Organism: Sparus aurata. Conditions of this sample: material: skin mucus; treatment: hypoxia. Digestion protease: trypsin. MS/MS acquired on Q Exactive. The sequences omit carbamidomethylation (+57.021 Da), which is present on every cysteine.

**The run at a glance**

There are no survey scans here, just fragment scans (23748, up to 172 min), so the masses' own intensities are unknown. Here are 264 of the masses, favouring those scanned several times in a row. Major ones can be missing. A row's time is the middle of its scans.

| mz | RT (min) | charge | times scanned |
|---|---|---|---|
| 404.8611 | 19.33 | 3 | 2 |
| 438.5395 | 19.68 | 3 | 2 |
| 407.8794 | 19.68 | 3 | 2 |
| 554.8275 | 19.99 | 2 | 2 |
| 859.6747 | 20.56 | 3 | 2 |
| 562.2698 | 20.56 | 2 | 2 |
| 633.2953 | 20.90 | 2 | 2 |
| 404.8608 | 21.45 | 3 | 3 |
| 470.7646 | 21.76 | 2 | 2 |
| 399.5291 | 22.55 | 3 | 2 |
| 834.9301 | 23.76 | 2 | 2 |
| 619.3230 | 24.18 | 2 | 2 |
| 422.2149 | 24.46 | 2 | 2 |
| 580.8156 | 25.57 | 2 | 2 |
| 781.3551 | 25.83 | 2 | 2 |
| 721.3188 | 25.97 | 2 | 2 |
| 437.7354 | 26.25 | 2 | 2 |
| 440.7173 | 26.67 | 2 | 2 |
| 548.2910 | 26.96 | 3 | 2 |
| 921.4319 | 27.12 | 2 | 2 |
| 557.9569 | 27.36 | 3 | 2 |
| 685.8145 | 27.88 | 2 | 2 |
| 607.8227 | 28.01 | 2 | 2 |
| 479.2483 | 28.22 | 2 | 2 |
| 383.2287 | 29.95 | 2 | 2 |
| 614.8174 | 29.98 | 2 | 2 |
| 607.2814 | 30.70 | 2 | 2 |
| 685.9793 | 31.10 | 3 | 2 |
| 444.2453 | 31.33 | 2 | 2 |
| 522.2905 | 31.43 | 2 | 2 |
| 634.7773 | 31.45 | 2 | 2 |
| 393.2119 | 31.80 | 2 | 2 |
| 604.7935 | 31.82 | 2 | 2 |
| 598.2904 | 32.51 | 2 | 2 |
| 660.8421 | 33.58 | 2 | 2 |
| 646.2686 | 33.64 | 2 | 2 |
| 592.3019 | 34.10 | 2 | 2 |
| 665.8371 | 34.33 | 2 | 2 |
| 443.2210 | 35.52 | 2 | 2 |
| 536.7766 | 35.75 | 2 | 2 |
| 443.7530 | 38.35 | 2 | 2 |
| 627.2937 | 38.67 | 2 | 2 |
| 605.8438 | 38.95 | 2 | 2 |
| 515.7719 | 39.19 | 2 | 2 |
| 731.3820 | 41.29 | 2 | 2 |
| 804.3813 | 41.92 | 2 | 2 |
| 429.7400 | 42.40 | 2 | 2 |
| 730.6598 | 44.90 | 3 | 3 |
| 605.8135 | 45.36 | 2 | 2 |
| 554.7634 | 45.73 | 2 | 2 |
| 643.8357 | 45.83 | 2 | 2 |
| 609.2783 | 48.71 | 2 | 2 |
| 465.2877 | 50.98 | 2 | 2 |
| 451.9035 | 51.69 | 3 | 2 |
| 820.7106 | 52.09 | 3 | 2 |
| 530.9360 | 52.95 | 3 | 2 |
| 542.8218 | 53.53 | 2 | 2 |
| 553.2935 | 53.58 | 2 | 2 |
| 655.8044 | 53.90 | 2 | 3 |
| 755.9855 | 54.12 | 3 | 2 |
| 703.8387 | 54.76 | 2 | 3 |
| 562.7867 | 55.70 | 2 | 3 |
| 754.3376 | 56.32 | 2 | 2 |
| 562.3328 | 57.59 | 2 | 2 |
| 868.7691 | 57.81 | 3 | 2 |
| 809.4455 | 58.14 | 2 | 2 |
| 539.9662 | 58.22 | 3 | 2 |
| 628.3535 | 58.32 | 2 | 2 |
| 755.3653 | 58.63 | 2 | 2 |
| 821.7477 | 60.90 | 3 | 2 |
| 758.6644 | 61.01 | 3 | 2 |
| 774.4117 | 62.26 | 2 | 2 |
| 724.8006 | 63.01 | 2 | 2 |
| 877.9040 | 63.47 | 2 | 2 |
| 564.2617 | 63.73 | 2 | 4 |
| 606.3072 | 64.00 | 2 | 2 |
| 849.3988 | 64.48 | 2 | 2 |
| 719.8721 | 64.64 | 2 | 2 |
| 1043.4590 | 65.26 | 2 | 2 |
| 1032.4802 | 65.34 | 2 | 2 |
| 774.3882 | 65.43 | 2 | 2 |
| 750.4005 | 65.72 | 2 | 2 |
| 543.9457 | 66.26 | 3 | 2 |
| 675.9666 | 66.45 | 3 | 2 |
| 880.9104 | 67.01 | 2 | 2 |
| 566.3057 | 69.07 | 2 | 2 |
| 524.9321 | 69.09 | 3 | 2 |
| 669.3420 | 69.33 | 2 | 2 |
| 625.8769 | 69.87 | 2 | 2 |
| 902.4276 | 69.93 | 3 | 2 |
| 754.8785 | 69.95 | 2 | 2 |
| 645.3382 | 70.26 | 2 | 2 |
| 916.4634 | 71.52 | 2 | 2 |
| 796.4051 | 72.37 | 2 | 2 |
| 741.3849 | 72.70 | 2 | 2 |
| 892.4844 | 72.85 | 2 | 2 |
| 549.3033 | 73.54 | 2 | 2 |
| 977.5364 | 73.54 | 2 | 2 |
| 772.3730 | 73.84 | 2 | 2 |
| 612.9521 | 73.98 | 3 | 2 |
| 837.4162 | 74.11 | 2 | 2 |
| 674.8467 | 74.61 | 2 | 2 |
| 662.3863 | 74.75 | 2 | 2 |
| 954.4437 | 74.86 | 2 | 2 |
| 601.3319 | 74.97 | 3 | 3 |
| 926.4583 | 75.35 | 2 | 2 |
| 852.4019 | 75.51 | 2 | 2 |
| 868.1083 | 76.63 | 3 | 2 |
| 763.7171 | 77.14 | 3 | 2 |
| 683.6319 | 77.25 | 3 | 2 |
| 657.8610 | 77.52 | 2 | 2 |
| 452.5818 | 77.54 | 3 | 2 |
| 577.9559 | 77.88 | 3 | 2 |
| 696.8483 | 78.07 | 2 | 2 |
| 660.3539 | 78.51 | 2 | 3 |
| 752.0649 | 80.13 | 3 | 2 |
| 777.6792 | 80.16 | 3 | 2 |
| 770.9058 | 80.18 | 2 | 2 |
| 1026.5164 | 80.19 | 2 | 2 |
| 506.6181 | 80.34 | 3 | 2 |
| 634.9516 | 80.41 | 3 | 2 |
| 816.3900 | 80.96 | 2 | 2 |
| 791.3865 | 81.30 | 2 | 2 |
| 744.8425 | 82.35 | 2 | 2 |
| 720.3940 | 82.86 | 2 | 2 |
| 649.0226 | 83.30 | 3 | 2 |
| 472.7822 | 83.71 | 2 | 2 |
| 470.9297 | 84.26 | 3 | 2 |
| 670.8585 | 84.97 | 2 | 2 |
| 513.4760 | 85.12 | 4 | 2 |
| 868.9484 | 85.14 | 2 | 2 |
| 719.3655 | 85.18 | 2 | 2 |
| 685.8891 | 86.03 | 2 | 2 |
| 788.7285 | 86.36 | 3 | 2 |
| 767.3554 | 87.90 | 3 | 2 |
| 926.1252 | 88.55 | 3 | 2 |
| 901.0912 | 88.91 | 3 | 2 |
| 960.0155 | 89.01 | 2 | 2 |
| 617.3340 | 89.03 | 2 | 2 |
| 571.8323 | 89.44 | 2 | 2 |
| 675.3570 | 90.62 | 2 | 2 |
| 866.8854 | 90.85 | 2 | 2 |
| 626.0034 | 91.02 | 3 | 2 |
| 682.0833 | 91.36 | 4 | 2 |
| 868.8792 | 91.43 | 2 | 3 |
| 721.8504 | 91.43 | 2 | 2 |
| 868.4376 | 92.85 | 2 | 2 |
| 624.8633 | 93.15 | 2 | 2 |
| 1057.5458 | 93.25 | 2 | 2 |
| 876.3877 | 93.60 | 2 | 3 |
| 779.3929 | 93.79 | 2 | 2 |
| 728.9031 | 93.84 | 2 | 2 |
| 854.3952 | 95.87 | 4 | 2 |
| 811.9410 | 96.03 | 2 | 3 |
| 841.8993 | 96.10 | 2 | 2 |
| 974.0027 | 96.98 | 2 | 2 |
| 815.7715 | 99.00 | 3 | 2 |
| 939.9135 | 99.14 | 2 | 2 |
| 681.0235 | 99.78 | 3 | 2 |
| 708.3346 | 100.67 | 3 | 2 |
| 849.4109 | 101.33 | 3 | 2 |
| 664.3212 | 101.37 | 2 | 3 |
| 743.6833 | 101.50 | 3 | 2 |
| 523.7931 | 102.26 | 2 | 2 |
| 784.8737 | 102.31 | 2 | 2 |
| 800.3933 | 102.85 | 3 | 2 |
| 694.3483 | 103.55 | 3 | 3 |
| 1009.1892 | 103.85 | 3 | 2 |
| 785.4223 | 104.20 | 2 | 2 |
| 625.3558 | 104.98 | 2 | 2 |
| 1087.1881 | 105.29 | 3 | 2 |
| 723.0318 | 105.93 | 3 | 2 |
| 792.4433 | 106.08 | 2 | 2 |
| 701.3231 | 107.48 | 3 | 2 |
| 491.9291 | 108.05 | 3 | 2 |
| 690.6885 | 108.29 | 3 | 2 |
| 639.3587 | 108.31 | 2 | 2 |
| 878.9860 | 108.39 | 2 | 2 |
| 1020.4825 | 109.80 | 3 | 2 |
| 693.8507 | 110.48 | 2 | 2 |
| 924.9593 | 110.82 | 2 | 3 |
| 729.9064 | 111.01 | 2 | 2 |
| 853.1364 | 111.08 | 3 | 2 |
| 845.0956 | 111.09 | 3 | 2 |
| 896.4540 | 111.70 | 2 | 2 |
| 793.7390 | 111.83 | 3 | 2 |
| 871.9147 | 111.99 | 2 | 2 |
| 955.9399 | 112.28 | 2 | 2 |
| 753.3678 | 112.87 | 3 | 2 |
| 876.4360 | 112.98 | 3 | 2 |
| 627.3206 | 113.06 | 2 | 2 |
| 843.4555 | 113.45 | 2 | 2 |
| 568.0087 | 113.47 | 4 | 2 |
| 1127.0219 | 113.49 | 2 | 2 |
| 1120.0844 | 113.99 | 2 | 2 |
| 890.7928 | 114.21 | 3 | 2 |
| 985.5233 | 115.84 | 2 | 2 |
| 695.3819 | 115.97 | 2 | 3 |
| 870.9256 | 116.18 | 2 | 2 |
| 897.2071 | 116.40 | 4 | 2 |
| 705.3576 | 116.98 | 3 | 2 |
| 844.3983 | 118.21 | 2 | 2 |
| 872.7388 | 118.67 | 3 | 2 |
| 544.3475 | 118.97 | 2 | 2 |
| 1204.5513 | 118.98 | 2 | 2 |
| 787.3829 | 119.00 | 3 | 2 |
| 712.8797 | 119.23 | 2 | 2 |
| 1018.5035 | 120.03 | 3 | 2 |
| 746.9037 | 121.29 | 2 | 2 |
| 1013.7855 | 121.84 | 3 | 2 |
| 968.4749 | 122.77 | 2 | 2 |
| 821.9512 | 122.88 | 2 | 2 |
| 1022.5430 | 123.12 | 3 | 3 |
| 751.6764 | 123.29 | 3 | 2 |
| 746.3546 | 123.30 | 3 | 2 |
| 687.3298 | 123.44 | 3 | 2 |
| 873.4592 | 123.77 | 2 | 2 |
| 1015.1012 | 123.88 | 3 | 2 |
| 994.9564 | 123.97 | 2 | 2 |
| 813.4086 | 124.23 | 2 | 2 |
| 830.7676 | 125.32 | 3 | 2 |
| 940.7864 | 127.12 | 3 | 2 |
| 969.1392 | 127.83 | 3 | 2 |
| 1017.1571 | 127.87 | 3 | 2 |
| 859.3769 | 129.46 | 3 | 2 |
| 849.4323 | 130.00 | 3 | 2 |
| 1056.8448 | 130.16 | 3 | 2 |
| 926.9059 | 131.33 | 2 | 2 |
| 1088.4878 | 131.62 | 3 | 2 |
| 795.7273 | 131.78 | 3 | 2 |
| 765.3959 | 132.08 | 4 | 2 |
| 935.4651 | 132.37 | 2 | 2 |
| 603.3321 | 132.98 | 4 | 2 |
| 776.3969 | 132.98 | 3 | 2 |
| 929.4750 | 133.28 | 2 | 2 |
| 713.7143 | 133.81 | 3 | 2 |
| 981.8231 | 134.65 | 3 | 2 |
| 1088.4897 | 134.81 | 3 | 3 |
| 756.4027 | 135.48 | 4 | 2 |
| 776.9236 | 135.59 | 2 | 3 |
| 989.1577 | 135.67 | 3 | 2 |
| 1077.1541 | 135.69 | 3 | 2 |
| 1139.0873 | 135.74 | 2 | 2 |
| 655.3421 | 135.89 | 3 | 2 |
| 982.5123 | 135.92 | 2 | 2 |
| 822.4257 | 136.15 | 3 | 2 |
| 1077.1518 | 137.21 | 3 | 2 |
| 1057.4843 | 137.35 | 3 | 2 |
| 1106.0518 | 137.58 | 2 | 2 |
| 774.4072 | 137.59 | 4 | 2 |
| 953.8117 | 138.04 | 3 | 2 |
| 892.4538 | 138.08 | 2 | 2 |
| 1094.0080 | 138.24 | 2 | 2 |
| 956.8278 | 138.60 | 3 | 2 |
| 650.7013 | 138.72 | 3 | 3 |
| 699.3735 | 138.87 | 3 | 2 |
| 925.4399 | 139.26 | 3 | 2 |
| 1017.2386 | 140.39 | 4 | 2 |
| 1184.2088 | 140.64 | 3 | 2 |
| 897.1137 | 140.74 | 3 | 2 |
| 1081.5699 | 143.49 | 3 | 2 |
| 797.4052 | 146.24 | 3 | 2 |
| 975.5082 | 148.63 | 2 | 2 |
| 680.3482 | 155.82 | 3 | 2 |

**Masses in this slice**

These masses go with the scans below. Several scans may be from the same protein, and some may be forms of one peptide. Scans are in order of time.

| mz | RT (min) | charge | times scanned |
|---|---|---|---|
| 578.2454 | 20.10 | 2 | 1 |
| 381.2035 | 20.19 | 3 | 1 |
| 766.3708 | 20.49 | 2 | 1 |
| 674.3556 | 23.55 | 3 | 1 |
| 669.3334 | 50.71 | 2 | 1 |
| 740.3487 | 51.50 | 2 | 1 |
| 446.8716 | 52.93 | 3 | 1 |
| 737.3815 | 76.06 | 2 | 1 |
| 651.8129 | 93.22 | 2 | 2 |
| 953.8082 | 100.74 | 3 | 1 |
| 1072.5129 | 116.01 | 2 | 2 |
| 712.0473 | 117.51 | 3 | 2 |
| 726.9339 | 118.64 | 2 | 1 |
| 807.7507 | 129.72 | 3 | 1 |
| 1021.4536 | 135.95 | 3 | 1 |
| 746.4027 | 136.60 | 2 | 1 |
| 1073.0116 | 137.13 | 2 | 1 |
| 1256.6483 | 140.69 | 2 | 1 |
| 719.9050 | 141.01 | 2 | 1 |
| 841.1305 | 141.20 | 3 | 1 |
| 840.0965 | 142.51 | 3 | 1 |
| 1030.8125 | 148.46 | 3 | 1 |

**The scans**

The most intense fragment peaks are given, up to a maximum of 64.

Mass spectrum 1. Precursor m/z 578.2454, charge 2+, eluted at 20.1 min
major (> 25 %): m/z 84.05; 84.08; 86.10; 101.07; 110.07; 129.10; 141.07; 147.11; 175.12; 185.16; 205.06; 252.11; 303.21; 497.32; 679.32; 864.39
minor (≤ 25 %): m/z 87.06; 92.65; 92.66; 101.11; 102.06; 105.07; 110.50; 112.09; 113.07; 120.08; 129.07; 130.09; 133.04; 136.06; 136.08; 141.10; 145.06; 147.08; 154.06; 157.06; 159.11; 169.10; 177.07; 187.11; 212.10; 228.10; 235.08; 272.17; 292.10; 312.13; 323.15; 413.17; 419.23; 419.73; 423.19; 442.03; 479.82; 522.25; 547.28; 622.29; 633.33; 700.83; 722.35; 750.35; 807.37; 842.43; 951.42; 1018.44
Assignment: M[Oxidation]GSGGAGGQFDR (0.99)
Protein: Heterogeneous nuclear ribonucleoprotein M (HNRNPM, A0A671YYM3)
Labelled peaks: {"175.12": "y1", "679.32": "y6", "205.06": "b2", "101.07": "imm Q", "864.39": "y9", "84.05": "imm Q-NH3", "141.07": "b2-CH4SO", "807.37": "y8", "120.08": "imm F", "750.35": "y7", "951.42": "y10", "228.10": "b3-CH4SO", "177.07": "a2", "292.10": "b3", "622.29": "y5", "112.09": "imm R-NH3"}

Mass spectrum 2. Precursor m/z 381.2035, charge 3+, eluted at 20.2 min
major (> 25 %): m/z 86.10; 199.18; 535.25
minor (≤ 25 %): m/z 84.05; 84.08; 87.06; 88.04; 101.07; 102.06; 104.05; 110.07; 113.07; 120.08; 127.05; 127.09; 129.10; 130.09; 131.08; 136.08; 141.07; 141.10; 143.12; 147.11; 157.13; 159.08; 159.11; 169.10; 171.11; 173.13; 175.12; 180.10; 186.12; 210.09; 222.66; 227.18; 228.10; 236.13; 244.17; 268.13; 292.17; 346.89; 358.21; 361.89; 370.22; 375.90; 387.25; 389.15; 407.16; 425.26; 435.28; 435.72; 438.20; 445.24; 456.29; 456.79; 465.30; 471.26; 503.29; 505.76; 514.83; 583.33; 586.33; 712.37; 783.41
Assignment: LGTSAEGTHLR (0.99)
Protein: Rab3 GTPase-activating protein catalytic subunit (RAB3GAP1, A0A671VNB4)
Labelled peaks: {"86.10": "imm L/I", "110.07": "imm H", "175.12": "y1", "583.33": "y5", "712.37": "y6", "84.05": "imm E-H2O", "102.06": "imm E", "244.17": "a3", "143.12": "a2", "783.41": "y7", "171.11": "b2", "425.26": "y3", "505.76": "y10-H2O++", "292.17": "y5++", "435.72": "y8++"}

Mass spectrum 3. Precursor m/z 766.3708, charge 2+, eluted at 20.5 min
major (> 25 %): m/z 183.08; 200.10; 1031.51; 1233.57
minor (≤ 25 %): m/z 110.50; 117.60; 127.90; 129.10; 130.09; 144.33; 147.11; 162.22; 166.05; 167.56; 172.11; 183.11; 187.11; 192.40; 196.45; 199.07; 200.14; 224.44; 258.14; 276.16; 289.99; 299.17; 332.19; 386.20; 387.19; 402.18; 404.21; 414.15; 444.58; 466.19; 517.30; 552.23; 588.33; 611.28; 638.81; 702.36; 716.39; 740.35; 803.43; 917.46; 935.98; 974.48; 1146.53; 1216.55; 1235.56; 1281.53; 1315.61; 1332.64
Assignment: AQVSDGGNSQALQEK (0.99)
Protein: Golgin A3 (GOLGA3, A0A671TGZ9)
Labelled peaks: {"200.10": "b2", "183.08": "b2-NH3", "1233.57": "y12", "1031.51": "y10", "517.30": "y4", "1146.53": "y11", "299.17": "b3", "803.43": "y7", "1332.64": "y13", "404.21": "y3", "588.33": "y5", "387.19": "y3-NH3", "386.20": "b4", "129.10": "y1-H2O", "187.11": "VS internal", "974.48": "y9", "147.11": "y1", "276.16": "y2", "917.46": "y8", "258.14": "y2-H2O", "1315.61": "y13-NH3", "130.09": "y1-NH3", "716.39": "y6", "172.11": "a2", "1216.55": "y12-NH3"}

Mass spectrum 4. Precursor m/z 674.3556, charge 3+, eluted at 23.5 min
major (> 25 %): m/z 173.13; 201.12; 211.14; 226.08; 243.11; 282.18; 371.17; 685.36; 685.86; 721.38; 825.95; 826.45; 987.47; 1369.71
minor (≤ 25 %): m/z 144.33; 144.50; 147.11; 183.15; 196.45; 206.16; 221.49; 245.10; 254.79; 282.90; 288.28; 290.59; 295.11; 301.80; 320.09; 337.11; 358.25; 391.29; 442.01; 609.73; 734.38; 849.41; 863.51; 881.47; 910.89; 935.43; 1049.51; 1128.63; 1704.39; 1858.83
Assignment: NQQPLAPQTVRPASANNSK (0.60)
Protein: SCY1 like pseudokinase 2 (SCYL2, A0A671VR99), if the peptide is right
Labelled peaks: {"243.11": "b2", "685.86": "y13++ 13C", "1369.71": "y13", "825.95": "y16++", "226.08": "b2-NH3", "685.36": "y13++", "371.17": "b3", "282.18": "PLA internal", "147.11": "y1", "881.47": "y17-NH3++"}

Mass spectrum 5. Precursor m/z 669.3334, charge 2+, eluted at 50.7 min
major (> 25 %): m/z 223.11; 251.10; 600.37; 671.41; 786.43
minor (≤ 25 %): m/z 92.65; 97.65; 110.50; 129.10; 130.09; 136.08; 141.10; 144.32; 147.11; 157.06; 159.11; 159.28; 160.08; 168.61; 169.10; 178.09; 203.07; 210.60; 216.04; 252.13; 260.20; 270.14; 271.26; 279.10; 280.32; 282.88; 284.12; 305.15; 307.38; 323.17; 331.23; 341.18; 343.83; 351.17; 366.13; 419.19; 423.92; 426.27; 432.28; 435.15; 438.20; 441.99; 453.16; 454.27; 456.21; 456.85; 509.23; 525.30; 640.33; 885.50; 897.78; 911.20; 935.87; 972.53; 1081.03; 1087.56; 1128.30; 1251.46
Assignment: SYDSVDAPATALK (0.99)
Protein: Collagen type VI alpha 3 chain (COL6A3, A0A671VCD1)
Labelled peaks: {"223.11": "a2", "600.37": "y6", "786.43": "y8", "251.10": "b2", "671.41": "y7", "136.08": "imm Y", "366.13": "b3", "1087.56": "y11", "972.53": "y10", "435.15": "b4-H2O", "203.07": "DS internal", "279.10": "YD internal", "341.18": "APAT internal", "331.23": "y3", "885.50": "y9", "432.28": "y4", "252.13": "PAT-H2O internal", "147.11": "y1", "453.16": "b4", "284.12": "DAP internal", "454.27": "PATAL internal", "169.10": "AP internal", "260.20": "y2", "270.14": "PAT internal", "130.09": "y1-NH3", "141.10": "AP-CO internal", "129.10": "y1-H2O"}

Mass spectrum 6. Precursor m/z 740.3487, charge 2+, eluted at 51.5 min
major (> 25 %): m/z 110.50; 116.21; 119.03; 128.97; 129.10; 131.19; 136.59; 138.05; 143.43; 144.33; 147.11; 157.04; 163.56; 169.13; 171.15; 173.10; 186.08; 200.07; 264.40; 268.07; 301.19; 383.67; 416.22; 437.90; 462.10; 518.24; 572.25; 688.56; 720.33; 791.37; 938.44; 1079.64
Assignment: ANENLFATTGCPGK (0.90)
Protein: Nucleoporin Nup37 (NUP37, A0A671WAP3)
Labelled peaks: {"938.44": "y9", "301.19": "y3", "129.10": "y1-H2O", "518.24": "y5", "791.37": "y8", "720.33": "y7", "147.11": "y1"}

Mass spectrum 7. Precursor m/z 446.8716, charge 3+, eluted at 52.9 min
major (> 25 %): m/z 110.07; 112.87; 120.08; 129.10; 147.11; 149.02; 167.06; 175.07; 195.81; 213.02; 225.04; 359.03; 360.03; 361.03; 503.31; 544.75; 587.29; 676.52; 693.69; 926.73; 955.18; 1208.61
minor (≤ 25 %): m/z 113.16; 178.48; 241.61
Assignment: unknown

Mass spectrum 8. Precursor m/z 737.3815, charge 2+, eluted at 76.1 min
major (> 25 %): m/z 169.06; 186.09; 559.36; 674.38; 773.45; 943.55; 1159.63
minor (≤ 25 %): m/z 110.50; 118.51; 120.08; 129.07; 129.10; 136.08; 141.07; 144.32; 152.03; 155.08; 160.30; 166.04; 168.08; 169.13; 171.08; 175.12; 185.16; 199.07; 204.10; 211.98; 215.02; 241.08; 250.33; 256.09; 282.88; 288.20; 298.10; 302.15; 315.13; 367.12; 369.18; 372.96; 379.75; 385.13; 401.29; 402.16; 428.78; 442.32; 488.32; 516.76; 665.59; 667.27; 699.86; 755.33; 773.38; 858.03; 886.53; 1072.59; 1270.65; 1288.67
Assignment: GQESEGLVDASIIR (0.99)
Protein: Major vault protein (MVP, A0A671WGR6)
Labelled peaks: {"943.55": "y9", "773.45": "y7", "559.36": "y5", "674.38": "y6", "1159.63": "y11", "186.09": "b2", "169.06": "b2-NH3", "1072.59": "y10", "175.12": "y1", "1288.67": "y12", "886.53": "y8", "385.13": "b4-NH3", "315.13": "b3", "488.32": "y4", "298.10": "b3-NH3", "288.20": "y2", "1270.65": "y12-H2O", "699.86": "y13-H2O++", "402.16": "b4", "401.29": "y3", "168.08": "b2-H2O"}

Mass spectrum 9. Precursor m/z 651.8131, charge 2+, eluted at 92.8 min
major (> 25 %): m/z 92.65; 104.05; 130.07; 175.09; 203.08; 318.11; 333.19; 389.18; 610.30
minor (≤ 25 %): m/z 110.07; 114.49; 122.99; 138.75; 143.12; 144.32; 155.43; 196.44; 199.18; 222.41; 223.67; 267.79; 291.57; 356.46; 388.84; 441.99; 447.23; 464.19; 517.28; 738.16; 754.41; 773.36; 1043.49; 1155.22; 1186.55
Assignment: MADVIYYNWK (0.99)
Protein: a variant or close relative of Glutathione S-transferase rho (LOC115579343, A0A671U158)
Labelled peaks: {"318.11": "b3", "104.05": "imm M", "175.09": "a2", "333.19": "y2", "610.30": "y4", "203.08": "b2", "773.36": "y5", "447.23": "y3"}

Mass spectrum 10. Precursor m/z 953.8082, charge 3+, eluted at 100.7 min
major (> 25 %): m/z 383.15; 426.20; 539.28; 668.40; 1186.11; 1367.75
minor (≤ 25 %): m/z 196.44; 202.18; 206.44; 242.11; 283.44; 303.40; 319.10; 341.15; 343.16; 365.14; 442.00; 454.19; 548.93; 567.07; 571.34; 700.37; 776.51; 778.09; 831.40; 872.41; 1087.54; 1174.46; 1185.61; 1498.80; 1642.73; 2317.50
Assignment: ETSTAPVNDLFADMPASSTQKPPVIDK (0.60)
Protein: Sorting nexin-1 (SNX1, A0A671VPE9), if the peptide is right
Labelled peaks: {"668.40": "y6", "1367.75": "y13", "426.20": "PVND internal", "1186.11": "y22++ 13C", "539.28": "PVNDL internal", "1087.54": "y20++", "343.16": "NDL internal", "1185.61": "y22++", "571.34": "y5", "1642.73": "b16-H2O", "1498.80": "y14"}

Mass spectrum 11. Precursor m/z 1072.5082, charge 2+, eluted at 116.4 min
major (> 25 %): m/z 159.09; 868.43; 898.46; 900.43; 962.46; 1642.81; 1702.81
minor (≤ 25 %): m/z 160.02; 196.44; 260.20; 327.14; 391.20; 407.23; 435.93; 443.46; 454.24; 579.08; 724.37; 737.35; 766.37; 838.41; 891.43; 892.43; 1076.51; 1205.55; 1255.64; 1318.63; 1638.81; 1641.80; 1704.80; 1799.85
Assignment: ASWPPTWLENPR[Deamidated]GEDIM[Oxidation]K (0.40)
Protein: Glutathione S-transferase rho (LOC115579343, A0A671U158), if the peptide is right
Labelled peaks: {"900.43": "y15++", "868.43": "y15-CH4SO++", "159.09": "imm W", "962.46": "y8", "1702.81": "y14", "898.46": "y8-CH4SO", "1076.51": "y9", "1205.55": "y10", "1799.85": "y15", "724.37": "PPTWLE internal", "1318.63": "y11", "327.14": "b3-H2O", "891.43": "y15-H2O++", "407.23": "y3", "1638.81": "y14-CH4SO"}

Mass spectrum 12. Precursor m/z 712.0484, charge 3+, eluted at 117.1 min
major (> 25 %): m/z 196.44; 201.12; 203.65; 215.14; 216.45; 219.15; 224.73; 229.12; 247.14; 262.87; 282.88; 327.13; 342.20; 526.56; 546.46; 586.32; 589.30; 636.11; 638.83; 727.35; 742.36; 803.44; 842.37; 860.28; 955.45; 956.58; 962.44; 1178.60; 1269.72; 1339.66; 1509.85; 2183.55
Assignment: no peptide assigned

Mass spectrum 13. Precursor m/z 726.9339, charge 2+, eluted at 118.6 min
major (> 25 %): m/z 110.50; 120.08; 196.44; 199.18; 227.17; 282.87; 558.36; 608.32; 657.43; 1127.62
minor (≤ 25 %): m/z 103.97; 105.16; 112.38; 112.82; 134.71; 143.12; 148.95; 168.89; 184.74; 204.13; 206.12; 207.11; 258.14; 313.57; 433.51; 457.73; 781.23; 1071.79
Assignment: ILVPNQMVGAIIGK (0.90)
Protein: Insulin-like growth factor 2 mRNA binding protein 2a (IGF2BP2, A0A671Z1L5)
Labelled peaks: {"227.17": "b2", "199.18": "a2", "657.43": "y7", "1127.62": "y11", "558.36": "y6", "204.13": "y2"}

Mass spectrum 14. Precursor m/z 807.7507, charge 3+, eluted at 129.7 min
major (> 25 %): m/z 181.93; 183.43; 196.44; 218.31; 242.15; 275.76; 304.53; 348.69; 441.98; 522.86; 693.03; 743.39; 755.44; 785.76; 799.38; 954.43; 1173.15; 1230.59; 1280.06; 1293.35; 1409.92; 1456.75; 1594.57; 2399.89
Assignment: LQYPIQTFSIGSEDSPDIIAAR (0.60)
Protein: Asparagine synthetase [glutamine-hydrolyzing] (ASNS, A0A671WEI7), if the peptide is right
Labelled peaks: {"755.44": "y7", "242.15": "b2", "1230.59": "y12", "743.39": "b6"}

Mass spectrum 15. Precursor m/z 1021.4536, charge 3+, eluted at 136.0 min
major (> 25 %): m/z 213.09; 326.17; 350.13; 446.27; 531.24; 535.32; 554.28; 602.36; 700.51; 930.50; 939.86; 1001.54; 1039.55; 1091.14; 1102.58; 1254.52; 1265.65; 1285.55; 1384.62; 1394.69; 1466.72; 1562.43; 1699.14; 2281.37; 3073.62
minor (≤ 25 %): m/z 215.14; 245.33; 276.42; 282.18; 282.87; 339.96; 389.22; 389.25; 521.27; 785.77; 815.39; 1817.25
Assignment: unknown

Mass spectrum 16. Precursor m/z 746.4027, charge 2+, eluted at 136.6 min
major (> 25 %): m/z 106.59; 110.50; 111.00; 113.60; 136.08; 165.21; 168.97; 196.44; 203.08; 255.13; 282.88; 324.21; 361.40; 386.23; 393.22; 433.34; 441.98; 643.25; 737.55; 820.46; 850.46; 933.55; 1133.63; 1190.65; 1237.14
Assignment: MAVGEALTNLVFAR (0.90)
Protein: Phosphoribosylformylglycinamidine synthase (PFAS, A0A671VX58)
Labelled peaks: {"820.46": "y7", "1190.65": "y11", "203.08": "b2", "933.55": "y8", "1133.63": "y10", "393.22": "y3"}

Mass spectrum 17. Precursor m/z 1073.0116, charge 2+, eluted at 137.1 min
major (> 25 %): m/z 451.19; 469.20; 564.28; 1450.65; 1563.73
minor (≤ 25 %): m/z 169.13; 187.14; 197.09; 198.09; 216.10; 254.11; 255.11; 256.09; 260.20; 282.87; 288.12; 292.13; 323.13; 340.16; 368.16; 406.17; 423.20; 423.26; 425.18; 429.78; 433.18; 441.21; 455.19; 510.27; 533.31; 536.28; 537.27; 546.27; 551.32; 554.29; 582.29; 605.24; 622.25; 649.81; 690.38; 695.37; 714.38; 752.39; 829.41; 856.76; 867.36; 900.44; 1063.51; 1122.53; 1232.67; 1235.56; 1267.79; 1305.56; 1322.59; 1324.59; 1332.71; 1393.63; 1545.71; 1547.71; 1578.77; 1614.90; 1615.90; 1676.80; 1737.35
Assignment: VN[Ammonia-loss]GNTILGASGDYADYQYLK (0.70)
Protein: Proteasome subunit beta type-4 (N3, A0A024CHG3), if the peptide is right
Labelled peaks: {"451.19": "b5-H2O", "469.20": "b5", "564.28": "b6-H2O", "1450.65": "y13", "1563.73": "y14", "1322.59": "y11", "714.38": "y5", "1063.51": "y8", "582.29": "b6", "368.16": "b4", "1235.56": "y10", "423.26": "y3", "829.41": "y6", "197.09": "b2", "1393.63": "y12", "254.11": "b3", "551.32": "y4", "695.37": "b7", "554.29": "a6", "292.13": "YQ internal", "216.10": "NT internal", "260.20": "y2", "1676.80": "y15", "900.44": "y7", "198.09": "NT-H2O internal", "340.16": "a4", "533.31": "y4-H2O", "1545.71": "y14-H2O", "455.19": "YQY internal", "1305.56": "y11-NH3", "441.21": "a5", "752.39": "b8"}

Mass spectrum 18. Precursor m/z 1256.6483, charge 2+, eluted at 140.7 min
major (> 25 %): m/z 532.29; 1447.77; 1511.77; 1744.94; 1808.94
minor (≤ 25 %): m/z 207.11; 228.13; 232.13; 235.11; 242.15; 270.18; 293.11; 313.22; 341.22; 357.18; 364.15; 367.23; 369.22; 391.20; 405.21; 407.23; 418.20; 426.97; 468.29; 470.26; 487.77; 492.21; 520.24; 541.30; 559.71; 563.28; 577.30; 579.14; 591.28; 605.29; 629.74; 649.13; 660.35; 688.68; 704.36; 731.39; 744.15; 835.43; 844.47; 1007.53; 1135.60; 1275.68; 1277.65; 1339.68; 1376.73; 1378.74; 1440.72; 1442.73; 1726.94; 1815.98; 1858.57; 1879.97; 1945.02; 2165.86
Assignment: LGVAYEAPTVATGFGAYLAQPLM[Oxidation]R (0.99)
Protein: Proteasome subunit beta type-4 (N3, A0A024CHG3)
Labelled peaks: {"1744.94": "y17-CH4SO", "1808.94": "y17", "1447.77": "y14-CH4SO", "1511.77": "y14", "532.29": "y4", "1440.72": "y13", "1376.73": "y13-CH4SO", "468.29": "y4-CH4SO", "1275.68": "y12-CH4SO", "1815.98": "y18-CH4SO", "1339.68": "y12", "364.15": "AYE internal", "1879.97": "y18", "341.22": "b4", "270.18": "b3", "731.39": "y6", "704.36": "b7", "1945.02": "y19-CH4SO", "844.47": "y7", "1135.60": "y10", "313.22": "a4", "1007.53": "y8", "391.20": "GVAY internal", "228.13": "GVA internal", "660.35": "y5", "405.21": "GAYL internal", "470.26": "PTVAT internal"}

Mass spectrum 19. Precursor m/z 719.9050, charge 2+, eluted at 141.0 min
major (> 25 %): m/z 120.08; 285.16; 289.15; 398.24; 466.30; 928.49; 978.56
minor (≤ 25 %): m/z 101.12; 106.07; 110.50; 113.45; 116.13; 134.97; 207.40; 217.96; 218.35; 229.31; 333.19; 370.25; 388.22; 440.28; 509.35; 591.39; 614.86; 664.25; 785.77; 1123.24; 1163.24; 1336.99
Assignment: GLNLIPDEILWR (0.90)
Protein: Asparagine synthetase [glutamine-hydrolyzing] (ASNS, A0A671WEI7)
Labelled peaks: {"928.49": "y7", "285.16": "b3", "398.24": "b4", "370.25": "a4"}

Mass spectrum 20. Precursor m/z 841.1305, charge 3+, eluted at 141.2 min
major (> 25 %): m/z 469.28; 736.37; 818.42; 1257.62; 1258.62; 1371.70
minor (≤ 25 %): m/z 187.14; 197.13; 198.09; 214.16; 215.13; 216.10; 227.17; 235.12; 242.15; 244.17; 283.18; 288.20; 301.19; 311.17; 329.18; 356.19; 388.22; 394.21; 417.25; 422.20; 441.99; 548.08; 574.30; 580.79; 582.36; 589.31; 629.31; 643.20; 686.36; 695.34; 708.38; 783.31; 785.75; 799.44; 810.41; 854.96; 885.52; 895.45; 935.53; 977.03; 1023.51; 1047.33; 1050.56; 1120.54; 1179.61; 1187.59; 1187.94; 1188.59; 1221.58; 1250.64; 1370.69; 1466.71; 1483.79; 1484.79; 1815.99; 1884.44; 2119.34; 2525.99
Assignment: AGSLQILNQLLLPHQTVYDEIR (0.99)
Protein: Methylthioribose-1-phosphate isomerase (MRI1, A0A671TKU8)
Labelled peaks: {"1258.62": "y10 13C", "1257.62": "y10", "469.28": "QILN internal", "311.17": "b4-H2O", "356.19": "LNQ internal", "329.18": "b4", "1023.51": "y8", "629.31": "y10++", "895.45": "y7", "216.10": "b3", "1484.79": "y12 13C", "580.79": "y9++", "1483.79": "y12", "198.09": "b3-H2O", "288.20": "y2", "695.34": "y5", "417.25": "y3", "301.19": "a4"}

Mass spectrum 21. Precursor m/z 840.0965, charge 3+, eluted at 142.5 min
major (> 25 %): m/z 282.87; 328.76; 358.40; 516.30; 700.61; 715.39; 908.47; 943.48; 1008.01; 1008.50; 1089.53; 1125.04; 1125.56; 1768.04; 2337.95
Assignment: LGVAYEAPTVATGFGAYLAQPLMR with a sodium ion in place of a proton (+21.982 Da) (unlocalised) (0.40)
Protein: Proteasome subunit beta type-4 (N3, A0A024CHG3), if the peptide is right
Labelled peaks: {"715.39": "y6", "1008.50": "y19++ 13C", "516.30": "y4", "1008.01": "y19++", "1089.53": "y20++", "1125.04": "y21++"}

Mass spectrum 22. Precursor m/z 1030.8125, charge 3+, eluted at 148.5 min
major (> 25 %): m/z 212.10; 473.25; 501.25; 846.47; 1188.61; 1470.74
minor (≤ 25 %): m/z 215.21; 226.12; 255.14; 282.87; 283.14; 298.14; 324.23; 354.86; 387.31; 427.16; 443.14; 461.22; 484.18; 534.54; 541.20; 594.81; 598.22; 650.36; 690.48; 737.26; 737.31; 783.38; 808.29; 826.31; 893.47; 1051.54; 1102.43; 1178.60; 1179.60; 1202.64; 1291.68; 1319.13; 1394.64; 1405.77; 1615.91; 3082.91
Assignment: [Gln->pyro-Glu]-QSGGGGGGGGGGGFFPGAAGFPGGAPGGMPGLGDFLK (0.60)
Protein: ST13 Hsp70 interacting protein (st13, A0A671VZB6), if the peptide is right
Labelled peaks: {"1188.61": "y12", "846.47": "y8", "1470.74": "y16", "212.10": "PGG internal", "501.25": "PGAAGF internal", "427.16": "b6", "1102.43": "b15-H2O", "541.20": "b8", "283.14": "PGGA internal", "808.29": "b13-H2O", "484.18": "b7", "594.81": "y12++", "598.22": "b9", "226.12": "PGA internal", "826.31": "b13"}

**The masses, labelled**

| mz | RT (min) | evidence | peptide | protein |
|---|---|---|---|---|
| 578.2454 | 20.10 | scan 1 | M[Oxidation]GSGGAGGQFDR | HNRNPM |
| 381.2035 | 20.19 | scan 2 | LGTSAEGTHLR | RAB3GAP1 |
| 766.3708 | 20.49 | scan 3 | AQVSDGGNSQALQEK | GOLGA3 |
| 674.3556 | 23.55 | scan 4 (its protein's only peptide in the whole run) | NQQPLAPQTVRPASANNSK (uncertain) | SCYL2, if the peptide is right (rests on one peptide) |
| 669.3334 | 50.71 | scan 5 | SYDSVDAPATALK | COL6A3 |
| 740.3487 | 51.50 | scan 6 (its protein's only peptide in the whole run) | ANENLFATTGCPGK | NUP37 (rests on one peptide) |
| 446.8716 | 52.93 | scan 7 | unlabelled | - |
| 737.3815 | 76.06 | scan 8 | GQESEGLVDASIIR | MVP |
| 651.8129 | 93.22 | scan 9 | MADVIYYNWK | a variant or close relative of Glutathione S-transferase rho (A0A671U158) |
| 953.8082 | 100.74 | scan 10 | ETSTAPVNDLFADMPASSTQKPPVIDK (uncertain) | SNX1, if the peptide is right |
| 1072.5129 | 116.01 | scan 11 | ASWPPTWLENPR[Deamidated]GEDIM[Oxidation]K (only a guess) | Glutathione S-transferase rho (A0A671U158), if the peptide is right |
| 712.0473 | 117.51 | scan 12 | unlabelled | - |
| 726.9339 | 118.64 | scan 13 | ILVPNQMVGAIIGK | IGF2BP2 |
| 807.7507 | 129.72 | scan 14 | LQYPIQTFSIGSEDSPDIIAAR (uncertain) | ASNS, if the peptide is right |
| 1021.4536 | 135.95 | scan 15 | unlabelled | - |
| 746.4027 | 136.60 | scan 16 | MAVGEALTNLVFAR | PFAS |
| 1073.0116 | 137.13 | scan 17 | VN[Ammonia-loss]GNTILGASGDYADYQYLK (uncertain) | Proteasome subunit beta type-4 (A0A024CHG3), if the peptide is right |
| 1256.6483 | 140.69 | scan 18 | LGVAYEAPTVATGFGAYLAQPLM[Oxidation]R | Proteasome subunit beta type-4 (A0A024CHG3) |
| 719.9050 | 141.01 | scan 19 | GLNLIPDEILWR | ASNS |
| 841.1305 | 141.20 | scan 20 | AGSLQILNQLLLPHQTVYDEIR | MRI1 |
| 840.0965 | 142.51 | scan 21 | LGVAYEAPTVATGFGAYLAQPLMR with a sodium ion in place of a proton (+21.982 Da); the site is not settled (only a guess) | Proteasome subunit beta type-4 (A0A024CHG3), if the peptide is right |
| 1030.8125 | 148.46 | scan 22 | [Gln->pyro-Glu]-QSGGGGGGGGGGGFFPGAAGFPGGAPGGMPGLGDFLK (uncertain) | st13, if the peptide is right |